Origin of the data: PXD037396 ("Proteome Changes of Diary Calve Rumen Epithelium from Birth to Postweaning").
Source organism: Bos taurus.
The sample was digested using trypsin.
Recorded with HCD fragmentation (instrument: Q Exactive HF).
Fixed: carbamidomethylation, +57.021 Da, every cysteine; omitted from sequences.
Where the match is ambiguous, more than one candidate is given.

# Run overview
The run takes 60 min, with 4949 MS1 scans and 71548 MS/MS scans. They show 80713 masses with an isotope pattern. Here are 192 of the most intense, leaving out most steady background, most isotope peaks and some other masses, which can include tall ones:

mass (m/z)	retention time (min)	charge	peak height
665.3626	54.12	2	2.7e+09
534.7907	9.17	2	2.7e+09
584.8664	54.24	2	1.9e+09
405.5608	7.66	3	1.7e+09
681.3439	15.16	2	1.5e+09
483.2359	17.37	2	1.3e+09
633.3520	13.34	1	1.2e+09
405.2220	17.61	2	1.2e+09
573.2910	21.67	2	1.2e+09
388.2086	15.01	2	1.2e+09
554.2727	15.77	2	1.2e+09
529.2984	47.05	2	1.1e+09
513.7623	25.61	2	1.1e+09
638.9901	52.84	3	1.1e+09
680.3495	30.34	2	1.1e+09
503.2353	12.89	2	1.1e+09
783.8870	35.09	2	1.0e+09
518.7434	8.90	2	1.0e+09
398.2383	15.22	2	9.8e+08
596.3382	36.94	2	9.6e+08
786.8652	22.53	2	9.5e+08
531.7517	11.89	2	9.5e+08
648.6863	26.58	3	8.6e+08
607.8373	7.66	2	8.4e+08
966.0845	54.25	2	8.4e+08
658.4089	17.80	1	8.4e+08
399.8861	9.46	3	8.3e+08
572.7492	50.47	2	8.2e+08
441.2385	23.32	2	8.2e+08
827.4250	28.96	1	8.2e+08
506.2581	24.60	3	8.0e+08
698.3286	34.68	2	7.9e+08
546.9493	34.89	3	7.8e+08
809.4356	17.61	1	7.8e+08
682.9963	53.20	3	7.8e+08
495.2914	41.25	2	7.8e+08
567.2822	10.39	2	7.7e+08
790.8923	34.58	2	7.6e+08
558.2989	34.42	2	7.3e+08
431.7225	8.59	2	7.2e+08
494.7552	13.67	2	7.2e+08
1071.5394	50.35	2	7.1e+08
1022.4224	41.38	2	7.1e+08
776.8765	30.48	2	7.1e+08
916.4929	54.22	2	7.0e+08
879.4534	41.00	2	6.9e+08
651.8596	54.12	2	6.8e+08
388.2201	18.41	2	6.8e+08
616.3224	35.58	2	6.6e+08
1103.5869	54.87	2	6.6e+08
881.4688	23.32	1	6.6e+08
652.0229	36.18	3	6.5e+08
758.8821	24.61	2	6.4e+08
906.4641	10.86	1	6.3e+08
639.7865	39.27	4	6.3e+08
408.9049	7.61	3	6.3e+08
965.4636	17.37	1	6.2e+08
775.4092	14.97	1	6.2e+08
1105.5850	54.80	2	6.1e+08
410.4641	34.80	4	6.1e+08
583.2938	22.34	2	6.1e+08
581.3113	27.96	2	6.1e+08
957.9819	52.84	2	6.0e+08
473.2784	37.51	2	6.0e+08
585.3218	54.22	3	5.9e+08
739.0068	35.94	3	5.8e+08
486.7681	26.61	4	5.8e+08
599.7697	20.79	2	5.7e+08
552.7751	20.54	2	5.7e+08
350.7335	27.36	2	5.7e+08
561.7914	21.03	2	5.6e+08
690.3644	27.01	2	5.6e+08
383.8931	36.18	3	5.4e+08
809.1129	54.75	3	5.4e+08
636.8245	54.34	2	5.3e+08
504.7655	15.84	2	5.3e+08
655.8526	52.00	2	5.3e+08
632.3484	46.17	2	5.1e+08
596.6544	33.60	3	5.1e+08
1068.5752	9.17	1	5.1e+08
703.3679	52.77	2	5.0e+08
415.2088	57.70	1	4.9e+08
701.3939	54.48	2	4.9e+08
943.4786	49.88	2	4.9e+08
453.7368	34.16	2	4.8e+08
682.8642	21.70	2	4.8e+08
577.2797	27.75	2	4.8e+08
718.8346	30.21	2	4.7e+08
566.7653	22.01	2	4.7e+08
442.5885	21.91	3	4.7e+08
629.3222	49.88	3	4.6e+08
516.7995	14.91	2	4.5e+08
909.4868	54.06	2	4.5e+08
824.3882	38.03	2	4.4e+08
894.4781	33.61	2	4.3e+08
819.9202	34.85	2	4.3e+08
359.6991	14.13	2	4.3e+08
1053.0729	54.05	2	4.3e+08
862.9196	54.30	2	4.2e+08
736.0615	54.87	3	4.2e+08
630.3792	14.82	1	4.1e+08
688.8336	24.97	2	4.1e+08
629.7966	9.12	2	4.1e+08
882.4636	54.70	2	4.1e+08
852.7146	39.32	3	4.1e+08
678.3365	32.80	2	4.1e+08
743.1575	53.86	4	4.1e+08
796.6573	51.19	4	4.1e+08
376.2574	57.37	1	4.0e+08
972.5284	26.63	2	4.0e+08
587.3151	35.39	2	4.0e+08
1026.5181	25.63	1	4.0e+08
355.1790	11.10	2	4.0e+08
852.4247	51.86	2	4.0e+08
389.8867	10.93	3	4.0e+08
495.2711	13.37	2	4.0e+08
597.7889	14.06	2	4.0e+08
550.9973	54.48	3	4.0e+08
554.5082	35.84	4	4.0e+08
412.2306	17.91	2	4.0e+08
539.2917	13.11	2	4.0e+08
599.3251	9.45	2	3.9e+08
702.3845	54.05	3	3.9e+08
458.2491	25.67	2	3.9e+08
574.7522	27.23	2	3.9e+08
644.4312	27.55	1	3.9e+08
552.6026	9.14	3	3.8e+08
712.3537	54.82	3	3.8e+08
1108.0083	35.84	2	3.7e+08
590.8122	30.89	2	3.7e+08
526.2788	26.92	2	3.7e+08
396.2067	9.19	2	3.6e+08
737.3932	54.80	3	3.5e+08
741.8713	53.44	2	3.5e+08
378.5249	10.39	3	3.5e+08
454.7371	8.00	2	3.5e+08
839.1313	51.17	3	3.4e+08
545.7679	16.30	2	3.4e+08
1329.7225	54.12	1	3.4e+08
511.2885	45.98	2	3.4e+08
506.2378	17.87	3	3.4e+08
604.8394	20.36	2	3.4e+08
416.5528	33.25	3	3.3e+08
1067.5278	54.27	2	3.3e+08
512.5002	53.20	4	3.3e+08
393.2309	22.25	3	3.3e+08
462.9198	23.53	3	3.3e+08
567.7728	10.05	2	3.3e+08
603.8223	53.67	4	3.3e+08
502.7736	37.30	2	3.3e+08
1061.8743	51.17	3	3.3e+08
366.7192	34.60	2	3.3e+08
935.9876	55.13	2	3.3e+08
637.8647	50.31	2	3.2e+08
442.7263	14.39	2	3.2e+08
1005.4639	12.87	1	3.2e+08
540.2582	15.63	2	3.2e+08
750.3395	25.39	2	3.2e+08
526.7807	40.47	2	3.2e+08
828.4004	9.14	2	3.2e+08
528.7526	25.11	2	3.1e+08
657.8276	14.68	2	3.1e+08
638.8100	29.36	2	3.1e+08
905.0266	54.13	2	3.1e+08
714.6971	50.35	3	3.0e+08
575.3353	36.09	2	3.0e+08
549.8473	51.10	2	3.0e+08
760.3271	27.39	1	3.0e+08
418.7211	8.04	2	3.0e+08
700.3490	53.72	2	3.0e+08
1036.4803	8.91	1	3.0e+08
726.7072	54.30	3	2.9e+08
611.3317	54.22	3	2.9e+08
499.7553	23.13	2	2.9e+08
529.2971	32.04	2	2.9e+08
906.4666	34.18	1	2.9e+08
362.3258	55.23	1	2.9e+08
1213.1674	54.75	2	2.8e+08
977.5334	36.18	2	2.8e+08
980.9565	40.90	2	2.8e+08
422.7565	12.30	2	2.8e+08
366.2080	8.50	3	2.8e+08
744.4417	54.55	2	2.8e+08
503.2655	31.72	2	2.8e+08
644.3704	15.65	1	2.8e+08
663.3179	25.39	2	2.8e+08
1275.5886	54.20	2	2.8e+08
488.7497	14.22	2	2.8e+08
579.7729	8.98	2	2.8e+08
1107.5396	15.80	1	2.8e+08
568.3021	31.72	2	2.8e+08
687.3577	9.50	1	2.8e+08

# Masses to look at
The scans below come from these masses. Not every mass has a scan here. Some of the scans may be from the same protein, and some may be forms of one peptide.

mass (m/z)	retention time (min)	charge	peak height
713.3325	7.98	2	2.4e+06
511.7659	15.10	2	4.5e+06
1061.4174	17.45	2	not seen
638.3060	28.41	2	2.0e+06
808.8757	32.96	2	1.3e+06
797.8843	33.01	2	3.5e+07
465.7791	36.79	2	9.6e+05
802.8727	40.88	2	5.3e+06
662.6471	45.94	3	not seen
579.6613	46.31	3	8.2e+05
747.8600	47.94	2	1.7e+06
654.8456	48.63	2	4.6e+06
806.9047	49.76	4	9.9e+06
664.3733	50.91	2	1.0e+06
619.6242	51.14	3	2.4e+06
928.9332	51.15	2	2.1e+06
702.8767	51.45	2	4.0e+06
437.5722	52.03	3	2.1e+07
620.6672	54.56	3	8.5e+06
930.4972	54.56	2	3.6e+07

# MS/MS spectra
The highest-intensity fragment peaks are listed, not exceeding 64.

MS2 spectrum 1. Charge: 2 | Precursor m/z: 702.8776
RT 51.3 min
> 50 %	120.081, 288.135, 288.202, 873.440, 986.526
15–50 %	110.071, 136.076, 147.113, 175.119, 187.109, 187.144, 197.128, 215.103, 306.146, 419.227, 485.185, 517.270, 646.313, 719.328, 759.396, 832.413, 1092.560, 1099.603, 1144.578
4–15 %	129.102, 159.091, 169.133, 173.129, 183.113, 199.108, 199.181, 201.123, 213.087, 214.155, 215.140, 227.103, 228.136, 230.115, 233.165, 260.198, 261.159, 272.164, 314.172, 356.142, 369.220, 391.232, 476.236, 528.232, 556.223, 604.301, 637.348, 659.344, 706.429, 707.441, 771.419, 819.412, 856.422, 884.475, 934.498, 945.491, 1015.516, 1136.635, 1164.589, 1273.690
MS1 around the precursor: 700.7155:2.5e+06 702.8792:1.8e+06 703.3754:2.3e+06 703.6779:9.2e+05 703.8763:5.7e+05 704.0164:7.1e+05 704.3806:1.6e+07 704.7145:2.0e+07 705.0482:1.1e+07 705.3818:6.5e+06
Ranking:
  GTFLINLEGGDIR, probability 99%
Peaks accounted for: 120.081 [imm F]; 175.119 [y1]; 228.136 [IN internal]; 233.165 [FL-CO internal]; 261.159 [FL internal]; 288.135 [b3-H2O]; 288.202 [y2]; 306.146 [b3]; 391.232 [a4]; 419.227 [b4]; 517.270 [y5]; 646.313 [y6]; 759.396 [y7]; 856.422 [y8-NH3]; 873.440 [y8]; 945.491 [b9]; 986.526 [y9]; 1099.603 [y10]

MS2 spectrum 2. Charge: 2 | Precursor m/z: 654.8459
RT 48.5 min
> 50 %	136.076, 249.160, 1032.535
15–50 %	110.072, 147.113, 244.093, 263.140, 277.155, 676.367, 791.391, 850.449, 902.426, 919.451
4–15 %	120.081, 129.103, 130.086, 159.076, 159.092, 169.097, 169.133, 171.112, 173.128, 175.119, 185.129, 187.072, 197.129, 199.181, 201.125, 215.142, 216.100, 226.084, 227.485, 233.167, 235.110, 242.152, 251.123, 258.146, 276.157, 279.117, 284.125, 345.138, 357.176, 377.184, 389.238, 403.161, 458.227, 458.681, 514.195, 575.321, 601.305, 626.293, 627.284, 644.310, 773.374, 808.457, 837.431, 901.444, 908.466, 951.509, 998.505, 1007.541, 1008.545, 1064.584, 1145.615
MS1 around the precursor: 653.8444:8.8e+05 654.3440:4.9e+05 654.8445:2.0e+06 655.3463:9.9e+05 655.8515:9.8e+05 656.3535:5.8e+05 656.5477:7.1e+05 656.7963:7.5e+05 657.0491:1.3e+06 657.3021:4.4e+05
Ranking:
  YLLQDTWLEK, probability 99%
Peaks accounted for: 129.103 [y1-H2O]; 130.086 [y1-NH3]; 136.076 [imm Y]; 147.113 [y1]; 159.092 [imm W]; 244.093 [QD internal]; 249.160 [a2]; 258.146 [y2-H2O]; 276.157 [y2]; 277.155 [b2]; 345.138 [QDT internal]; 357.176 [LQD internal]; 389.238 [y3]; 403.161 [DTW internal]; 458.227 [LQDT internal]; 575.321 [y4]; 676.367 [y5]; 773.374 [y6-H2O]; 791.391 [y6]; 901.444 [y7-H2O]; 919.451 [y7]; 1032.535 [y8]; 1145.615 [y9]

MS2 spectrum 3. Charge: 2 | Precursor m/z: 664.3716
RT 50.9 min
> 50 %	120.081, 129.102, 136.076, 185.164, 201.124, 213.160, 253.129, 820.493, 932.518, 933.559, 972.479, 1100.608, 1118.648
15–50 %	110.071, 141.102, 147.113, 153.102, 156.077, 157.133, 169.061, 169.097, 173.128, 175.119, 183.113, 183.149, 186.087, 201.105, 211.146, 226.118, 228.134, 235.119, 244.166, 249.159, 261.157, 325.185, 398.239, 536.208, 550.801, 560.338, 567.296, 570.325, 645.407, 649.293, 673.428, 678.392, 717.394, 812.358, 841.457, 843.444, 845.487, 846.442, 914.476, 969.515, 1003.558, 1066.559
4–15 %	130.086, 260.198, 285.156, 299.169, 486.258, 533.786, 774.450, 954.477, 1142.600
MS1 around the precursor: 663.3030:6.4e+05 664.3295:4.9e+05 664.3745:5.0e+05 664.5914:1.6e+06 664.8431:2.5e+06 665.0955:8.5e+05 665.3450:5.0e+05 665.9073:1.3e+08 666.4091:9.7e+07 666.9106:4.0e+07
Ranking:
  LNPASAEIMLLR, probability 99%
Peaks accounted for: 175.119 [y1]; 228.134 [b2]; 325.185 [b3]; 550.801 [y10(2+)]; 645.407 [y5]; 774.450 [y6]; 845.487 [y7]; 932.518 [y8]; 1003.558 [y9]; 1100.608 [y10]
Probably mixed in: DFPQYFAVVSR (2+), giving 678.392 [y6]; 841.457 [y7]; 969.515 [y8]; 1066.559 [y9]

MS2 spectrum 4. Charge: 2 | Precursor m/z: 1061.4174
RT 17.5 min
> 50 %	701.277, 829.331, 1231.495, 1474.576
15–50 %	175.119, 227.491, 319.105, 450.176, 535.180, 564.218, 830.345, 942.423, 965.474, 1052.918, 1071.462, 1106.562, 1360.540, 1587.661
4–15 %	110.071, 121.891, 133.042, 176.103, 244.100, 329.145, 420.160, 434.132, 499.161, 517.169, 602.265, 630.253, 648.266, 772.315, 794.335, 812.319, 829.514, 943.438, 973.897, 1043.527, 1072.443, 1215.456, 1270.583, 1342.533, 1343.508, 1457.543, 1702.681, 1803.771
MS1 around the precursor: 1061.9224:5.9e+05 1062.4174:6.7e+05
Ranking:
  TGCTDINECEIGAHNCDR, probability 99%
Peaks accounted for: 110.071 [imm H]; 133.042 [imm C(cam)]; 175.119 [y1]; 319.105 [b3]; 434.132 [GCTD internal]; 450.176 [y3]; 517.169 [b5-H2O]; 535.180 [b5]; 564.218 [y4]; 630.253 [b6-H2O]; 648.266 [b6]; 701.277 [y5]; 772.315 [y6]; 794.335 [y13(2+)]; 829.331 [y7]; 942.423 [y8]; 1071.462 [y9]; 1231.495 [y10]; 1342.533 [y11-H2O]; 1343.508 [y11-NH3]; 1360.540 [y11]; 1457.543 [y12-NH3]; 1474.576 [y12]; 1587.661 [y13]; 1702.681 [y14]

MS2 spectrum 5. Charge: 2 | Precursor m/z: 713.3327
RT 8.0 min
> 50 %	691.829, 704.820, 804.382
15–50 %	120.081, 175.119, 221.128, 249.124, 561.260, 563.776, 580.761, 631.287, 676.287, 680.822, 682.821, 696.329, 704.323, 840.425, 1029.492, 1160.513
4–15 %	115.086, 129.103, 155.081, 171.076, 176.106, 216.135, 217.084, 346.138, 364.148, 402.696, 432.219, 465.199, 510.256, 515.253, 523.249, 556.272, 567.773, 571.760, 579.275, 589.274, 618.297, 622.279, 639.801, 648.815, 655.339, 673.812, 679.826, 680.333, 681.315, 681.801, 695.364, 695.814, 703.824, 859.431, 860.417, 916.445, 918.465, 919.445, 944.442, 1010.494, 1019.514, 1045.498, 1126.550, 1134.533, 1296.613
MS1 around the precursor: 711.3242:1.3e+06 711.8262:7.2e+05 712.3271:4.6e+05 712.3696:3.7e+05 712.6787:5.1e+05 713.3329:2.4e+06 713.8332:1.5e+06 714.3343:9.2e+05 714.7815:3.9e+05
Ranking:
  FTDTR(+0.98)KDEQER, probability 90%
Peaks accounted for: 120.081 [imm F]; 175.119 [y1]; 221.128 [a2]; 249.124 [b2]; 346.138 [b3-H2O]; 364.148 [b3]; 402.696 [y6(2+)]; 432.219 [y3]; 465.199 [b4]; 523.249 [y8-NH3(2+)]; 561.260 [y4]; 580.761 [y9-NH3(2+)]; 589.274 [y9(2+)]; 622.279 [b5]; 631.287 [y10-NH3(2+)]; 639.801 [y10(2+)]; 676.287 [y5]; 704.323 [parent-H2O(2+)]; 704.820 [parent-NH3(2+)]; 804.382 [y6]; 944.442 [y7-NH3]; 1045.498 [y8-NH3]; 1160.513 [y9-NH3]

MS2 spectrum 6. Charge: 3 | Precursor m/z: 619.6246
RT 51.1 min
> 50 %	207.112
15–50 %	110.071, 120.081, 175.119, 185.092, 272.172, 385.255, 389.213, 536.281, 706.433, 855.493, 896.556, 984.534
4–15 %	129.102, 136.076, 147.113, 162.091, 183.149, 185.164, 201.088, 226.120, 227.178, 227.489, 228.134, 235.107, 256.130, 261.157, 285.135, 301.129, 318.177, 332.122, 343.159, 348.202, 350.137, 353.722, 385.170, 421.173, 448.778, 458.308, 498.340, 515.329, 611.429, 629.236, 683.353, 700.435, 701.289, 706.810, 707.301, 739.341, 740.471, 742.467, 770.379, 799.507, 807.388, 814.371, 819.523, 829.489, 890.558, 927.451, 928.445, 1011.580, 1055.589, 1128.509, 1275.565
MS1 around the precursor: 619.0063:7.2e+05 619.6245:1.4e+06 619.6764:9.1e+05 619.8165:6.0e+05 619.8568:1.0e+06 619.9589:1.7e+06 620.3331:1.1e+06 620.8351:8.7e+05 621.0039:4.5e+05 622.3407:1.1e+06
Ranking:
  SFPLHFDENSFFAGNK, probability 99%
Peaks accounted for: 110.071 [imm H]; 120.081 [imm F]; 129.102 [y1-H2O]; 147.113 [y1]; 207.112 [a2]; 235.107 [b2]; 261.157 [y2]; 318.177 [y3]; 348.202 [PLH internal]; 389.213 [y4]; 536.281 [y5]; 683.353 [y6]; 706.810 [y12(2+)]; 739.341 [PLHFDE internal]; 770.379 [y7]; 1128.509 [y10]; 1275.565 [y11]

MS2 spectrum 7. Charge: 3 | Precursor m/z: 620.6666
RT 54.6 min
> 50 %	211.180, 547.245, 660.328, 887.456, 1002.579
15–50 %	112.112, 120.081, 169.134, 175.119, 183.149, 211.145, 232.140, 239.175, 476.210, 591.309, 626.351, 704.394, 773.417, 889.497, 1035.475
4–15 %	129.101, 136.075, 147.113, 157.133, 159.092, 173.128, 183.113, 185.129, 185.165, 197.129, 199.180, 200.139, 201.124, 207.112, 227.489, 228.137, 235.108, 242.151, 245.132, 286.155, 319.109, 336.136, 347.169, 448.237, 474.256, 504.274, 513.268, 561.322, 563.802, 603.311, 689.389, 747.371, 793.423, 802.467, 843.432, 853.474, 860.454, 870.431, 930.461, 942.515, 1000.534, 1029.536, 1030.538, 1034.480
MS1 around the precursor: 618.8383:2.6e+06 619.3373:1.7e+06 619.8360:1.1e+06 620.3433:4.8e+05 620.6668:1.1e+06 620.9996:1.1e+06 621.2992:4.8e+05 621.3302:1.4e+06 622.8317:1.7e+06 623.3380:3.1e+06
Ranking:
  VLDSMPVLDSVLSESLR, probability 90%
Peaks accounted for: 175.119 [y1]; 185.165 [a2]; 504.274 [y4]; 591.309 [y5]; 704.394 [y6]

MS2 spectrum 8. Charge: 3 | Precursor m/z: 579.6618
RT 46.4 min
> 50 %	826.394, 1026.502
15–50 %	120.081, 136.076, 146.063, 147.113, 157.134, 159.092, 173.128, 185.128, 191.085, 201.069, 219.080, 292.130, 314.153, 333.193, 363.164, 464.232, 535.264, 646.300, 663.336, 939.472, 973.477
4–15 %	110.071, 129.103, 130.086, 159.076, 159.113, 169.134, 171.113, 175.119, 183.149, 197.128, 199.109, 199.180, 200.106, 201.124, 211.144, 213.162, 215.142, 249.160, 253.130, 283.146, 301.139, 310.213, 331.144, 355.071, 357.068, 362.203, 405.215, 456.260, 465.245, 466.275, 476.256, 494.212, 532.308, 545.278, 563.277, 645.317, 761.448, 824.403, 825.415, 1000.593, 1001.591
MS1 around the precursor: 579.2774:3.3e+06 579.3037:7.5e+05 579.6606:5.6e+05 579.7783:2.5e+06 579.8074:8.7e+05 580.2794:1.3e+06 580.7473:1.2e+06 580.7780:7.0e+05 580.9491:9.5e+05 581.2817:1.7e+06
Ranking: unassigned

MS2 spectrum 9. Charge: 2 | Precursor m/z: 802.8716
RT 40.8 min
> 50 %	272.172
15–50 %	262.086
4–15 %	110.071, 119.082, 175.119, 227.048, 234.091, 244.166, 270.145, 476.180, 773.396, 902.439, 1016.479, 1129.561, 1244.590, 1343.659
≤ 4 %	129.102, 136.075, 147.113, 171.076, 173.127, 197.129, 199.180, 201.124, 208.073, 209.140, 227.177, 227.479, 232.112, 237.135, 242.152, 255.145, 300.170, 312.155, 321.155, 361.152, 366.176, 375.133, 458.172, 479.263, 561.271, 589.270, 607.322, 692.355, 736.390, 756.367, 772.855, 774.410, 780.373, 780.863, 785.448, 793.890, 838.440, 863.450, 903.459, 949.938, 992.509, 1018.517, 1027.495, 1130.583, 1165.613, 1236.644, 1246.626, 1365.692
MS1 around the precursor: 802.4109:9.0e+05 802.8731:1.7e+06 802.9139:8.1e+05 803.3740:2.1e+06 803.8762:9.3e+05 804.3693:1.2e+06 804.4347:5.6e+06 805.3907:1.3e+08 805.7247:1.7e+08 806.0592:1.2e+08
Ranking:
  TCVDINECLLDPR, probability 99%
Peaks accounted for: 175.119 [y1]; 199.180 [LL-CO internal]; 227.177 [LL internal]; 234.091 [a2]; 255.145 [y2-NH3]; 262.086 [b2]; 272.172 [y2]; 361.152 [b3]; 375.133 [CVD internal]; 458.172 [b4-H2O]; 476.180 [b4]; 561.271 [a5]; 589.270 [b5]; 756.367 [y6-NH3]; 773.396 [y6]; 902.439 [y7]; 1016.479 [y8]; 1129.561 [y9]; 1244.590 [y10]; 1343.659 [y11]

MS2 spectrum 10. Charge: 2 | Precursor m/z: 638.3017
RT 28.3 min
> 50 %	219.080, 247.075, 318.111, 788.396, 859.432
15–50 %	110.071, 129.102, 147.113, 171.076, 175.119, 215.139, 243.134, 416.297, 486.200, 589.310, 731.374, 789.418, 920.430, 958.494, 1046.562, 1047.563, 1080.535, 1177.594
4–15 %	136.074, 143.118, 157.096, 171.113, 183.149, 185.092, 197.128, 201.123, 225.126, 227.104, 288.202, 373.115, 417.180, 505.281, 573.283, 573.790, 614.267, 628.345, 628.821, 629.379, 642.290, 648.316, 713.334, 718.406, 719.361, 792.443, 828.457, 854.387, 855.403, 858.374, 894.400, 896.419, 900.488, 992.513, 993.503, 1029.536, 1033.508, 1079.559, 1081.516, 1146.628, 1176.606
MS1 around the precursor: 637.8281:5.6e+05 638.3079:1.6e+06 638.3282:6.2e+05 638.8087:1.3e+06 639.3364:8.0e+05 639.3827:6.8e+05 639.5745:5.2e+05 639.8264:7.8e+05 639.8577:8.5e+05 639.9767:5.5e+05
Ranking:
  DMAVAGPEMQVK, probability 90%
Peaks accounted for: 129.102 [y1-H2O]; 143.118 [AV-CO internal]; 147.113 [y1]; 171.113 [AV internal]; 219.080 [a2]; 227.104 [PE internal]; 247.075 [b2]; 318.111 [b3]; 417.180 [b4]; 486.200 [PEMQ internal]; 505.281 [y4]; 642.290 [b7]; 731.374 [y6]; 788.396 [y7]; 859.432 [y8]; 958.494 [y9]; 1029.536 [y10]

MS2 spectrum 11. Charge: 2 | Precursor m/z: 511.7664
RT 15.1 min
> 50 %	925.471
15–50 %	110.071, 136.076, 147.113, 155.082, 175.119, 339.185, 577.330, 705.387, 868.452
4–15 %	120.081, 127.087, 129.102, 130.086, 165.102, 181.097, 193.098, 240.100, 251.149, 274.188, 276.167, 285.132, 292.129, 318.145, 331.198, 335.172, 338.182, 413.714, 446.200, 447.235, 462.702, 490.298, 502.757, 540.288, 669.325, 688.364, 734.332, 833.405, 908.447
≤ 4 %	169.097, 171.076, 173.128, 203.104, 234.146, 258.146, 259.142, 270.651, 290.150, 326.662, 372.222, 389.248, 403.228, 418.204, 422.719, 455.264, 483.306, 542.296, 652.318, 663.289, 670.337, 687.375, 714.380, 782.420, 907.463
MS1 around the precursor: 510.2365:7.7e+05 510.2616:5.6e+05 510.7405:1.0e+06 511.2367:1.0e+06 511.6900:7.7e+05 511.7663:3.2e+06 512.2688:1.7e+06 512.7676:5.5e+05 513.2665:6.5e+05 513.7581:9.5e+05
Ranking:
  PGYQSTLTR, probability 99%
Peaks accounted for: 127.087 [a2]; 136.076 [imm Y]; 155.082 [b2]; 175.119 [y1]; 259.142 [y2-NH3]; 276.167 [y2]; 290.150 [a3]; 292.129 [YQ internal]; 318.145 [b3]; 372.222 [y3-NH3]; 389.248 [y3]; 446.200 [b4]; 490.298 [y4]; 502.757 [parent-H2O(2+)]; 577.330 [y5]; 687.375 [y6-H2O]; 688.364 [y6-NH3]; 705.387 [y6]; 868.452 [y7]; 907.463 [y8-H2O]; 908.447 [y8-NH3]; 925.471 [y8]

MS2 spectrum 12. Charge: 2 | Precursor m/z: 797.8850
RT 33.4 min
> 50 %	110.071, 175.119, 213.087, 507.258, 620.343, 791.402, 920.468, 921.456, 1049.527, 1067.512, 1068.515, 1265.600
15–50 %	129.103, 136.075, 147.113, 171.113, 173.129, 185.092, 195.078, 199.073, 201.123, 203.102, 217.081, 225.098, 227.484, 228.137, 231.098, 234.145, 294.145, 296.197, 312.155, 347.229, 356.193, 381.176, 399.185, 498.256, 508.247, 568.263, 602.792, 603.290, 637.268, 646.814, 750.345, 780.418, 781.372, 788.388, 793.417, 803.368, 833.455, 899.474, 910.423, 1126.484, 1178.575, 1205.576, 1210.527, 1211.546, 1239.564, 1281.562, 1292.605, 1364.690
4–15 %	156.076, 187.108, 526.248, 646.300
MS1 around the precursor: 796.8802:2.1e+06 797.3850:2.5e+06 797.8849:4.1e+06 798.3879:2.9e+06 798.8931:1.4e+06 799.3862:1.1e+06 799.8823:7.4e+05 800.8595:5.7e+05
Ranking:
  ETVSEESNVLCLSK, probability 99%
Peaks accounted for: 129.103 [y1-H2O]; 147.113 [y1]; 203.102 [a2]; 213.087 [b2-H2O]; 231.098 [b2]; 234.145 [y2]; 312.155 [b3-H2O]; 347.229 [y3]; 399.185 [b4-H2O]; 507.258 [y4]; 620.343 [y5]; 833.455 [y7]; 1049.527 [y9]; 1178.575 [y10]; 1265.600 [y11]; 1364.690 [y12]

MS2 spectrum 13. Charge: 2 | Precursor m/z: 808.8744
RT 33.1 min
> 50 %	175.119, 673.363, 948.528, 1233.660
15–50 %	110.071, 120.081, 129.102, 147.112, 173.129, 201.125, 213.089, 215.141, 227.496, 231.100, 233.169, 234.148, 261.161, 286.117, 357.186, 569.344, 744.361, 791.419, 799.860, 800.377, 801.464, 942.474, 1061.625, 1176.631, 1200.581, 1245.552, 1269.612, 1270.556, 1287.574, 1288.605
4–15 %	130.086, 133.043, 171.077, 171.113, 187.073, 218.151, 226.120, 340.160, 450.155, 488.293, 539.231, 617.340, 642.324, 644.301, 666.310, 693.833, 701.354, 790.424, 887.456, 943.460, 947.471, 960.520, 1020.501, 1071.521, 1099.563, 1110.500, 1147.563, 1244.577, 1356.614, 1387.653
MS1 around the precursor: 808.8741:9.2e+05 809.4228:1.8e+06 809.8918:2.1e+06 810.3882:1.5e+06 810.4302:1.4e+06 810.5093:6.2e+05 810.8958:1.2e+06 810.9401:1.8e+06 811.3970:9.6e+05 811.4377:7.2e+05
Ranking: unknown

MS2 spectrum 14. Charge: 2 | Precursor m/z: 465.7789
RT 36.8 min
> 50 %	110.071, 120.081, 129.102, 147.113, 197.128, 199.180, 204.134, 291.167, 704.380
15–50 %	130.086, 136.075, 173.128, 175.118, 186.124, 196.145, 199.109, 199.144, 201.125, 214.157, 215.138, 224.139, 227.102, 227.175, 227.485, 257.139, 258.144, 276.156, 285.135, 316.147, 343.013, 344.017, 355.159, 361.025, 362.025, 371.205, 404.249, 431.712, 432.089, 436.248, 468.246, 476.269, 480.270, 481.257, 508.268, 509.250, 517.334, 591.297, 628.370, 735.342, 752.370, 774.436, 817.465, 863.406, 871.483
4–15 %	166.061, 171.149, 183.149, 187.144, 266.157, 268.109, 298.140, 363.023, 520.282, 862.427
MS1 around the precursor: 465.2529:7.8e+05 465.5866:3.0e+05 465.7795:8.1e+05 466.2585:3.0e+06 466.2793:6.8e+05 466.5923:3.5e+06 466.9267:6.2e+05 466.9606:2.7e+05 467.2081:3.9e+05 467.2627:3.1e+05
Ranking:
  LLIDSLEK, probability 99%
Peaks accounted for: 129.102 [y1-H2O]; 130.086 [y1-NH3]; 147.113 [y1]; 199.180 [a2]; 227.175 [b2]; 258.144 [y2-H2O]; 276.156 [y2]; 298.140 [IDS-H2O internal]; 316.147 [IDS internal]; 476.269 [y4]; 591.297 [y5]; 704.380 [y6]; 817.465 [y7]

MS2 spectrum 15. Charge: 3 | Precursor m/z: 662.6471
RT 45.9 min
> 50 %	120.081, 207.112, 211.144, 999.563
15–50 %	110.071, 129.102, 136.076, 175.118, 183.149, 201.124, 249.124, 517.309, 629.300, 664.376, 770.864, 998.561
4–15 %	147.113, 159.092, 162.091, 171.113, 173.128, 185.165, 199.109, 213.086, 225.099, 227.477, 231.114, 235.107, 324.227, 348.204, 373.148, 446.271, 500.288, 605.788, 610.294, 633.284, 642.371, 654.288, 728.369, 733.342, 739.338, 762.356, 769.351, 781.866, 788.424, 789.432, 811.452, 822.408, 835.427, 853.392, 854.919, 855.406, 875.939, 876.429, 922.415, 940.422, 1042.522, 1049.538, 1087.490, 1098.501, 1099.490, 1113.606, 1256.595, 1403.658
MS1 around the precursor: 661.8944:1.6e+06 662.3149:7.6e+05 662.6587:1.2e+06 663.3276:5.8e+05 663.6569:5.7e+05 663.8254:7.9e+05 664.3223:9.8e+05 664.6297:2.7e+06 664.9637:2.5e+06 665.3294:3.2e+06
Ranking:
  SFPLHFDENSFFAGNKK selected as M+1, probability 75%
Peaks accounted for: 110.071 [imm H]; 120.081 [imm F]; 129.102 [y1-H2O]; 147.113 [y1]; 207.112 [a2]; 235.107 [b2]; 348.204 [PLH internal]; 446.271 [y4]; 500.288 [y5-NH3]; 517.309 [y5]; 610.294 [PLHFD internal]; 664.376 [y6]; 739.338 [PLHFDE internal]; 762.356 [y13-NH3(2+)]; 770.864 [y13(2+)]; 811.452 [y7]; 875.939 [y15(2+)]; 1087.490 [b9]; 1256.595 [y11]; 1403.658 [y12]

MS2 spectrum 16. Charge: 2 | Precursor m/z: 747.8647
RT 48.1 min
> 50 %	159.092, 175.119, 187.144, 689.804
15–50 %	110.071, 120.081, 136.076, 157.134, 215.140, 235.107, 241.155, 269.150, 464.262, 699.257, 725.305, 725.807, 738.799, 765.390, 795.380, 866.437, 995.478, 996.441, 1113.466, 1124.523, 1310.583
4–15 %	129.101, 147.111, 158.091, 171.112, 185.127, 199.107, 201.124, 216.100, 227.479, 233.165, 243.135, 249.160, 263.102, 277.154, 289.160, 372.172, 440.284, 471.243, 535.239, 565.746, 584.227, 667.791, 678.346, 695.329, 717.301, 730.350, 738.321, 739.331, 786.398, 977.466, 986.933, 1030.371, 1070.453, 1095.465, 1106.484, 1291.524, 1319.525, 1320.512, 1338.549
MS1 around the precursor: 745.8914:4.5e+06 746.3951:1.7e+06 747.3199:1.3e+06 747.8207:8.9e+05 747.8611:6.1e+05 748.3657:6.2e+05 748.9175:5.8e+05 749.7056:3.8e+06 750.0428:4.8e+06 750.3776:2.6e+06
Ranking:
  ALWEETSFQLDR, probability 99%
Peaks accounted for: 120.081 [imm F]; 157.134 [a2]; 158.091 [y1-NH3]; 159.092 [imm W]; 175.119 [y1]; 185.127 [b2]; 765.390 [y6]; 866.437 [y7]; 977.466 [y8-H2O]; 995.478 [y8]; 1124.523 [y9]

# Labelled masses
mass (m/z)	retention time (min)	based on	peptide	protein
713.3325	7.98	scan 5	FTDTR(+0.98)KDEQER	EEF2
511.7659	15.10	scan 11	PGYQSTLTR	FBN1
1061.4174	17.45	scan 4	TGCTDINECEIGAHNCDR	FBN1
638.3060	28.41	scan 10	DMAVAGPEMQVK	MVP
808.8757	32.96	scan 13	unknown	-
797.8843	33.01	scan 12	ETVSEESNVLCLSK	EEF2
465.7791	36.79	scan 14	LLIDSLEK	TBC1D15
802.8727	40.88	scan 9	TCVDINECLLDPR	FBN1
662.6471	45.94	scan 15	SFPLHFDENSFFAGNKK selected as M+1 (uncertain)	ERO1A, if the peptide is right
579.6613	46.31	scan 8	unknown	-
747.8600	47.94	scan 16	ALWEETSFQLDR	PFAS
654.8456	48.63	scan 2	YLLQDTWLEK	ERO1A
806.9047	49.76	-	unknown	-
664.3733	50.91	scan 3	LNPASAEIMLLR	HOOK1
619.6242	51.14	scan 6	SFPLHFDENSFFAGNK	ERO1A
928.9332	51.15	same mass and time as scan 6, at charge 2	SFPLHFDENSFFAGNK	ERO1A
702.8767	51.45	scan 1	GTFLINLEGGDIR	IARS2
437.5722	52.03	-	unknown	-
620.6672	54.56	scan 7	VLDSMPVLDSVLSESLR	PTGIS
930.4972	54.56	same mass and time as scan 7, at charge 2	VLDSMPVLDSVLSESLR	PTGIS

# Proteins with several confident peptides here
- Scans 2 and 6: 2 peptides of ERO1-like protein alpha (ERO1A, A5PJN2). These scans cover residues 266-275 and 353-368 of its 468 residues. Scan 15 may belong here too.
- Scans 4, 9 and 11: 3 peptides of Fibrillin-1 (FBN1, P98133). These scans cover residues 517-525, 1318-1335 and 1970-1982 of its 2871 residues.
- Scans 5 and 12: 2 peptides of Elongation factor 2 (EEF2, Q3SYU2). These scans cover residues 56-66 and 581-594 of its 858 residues.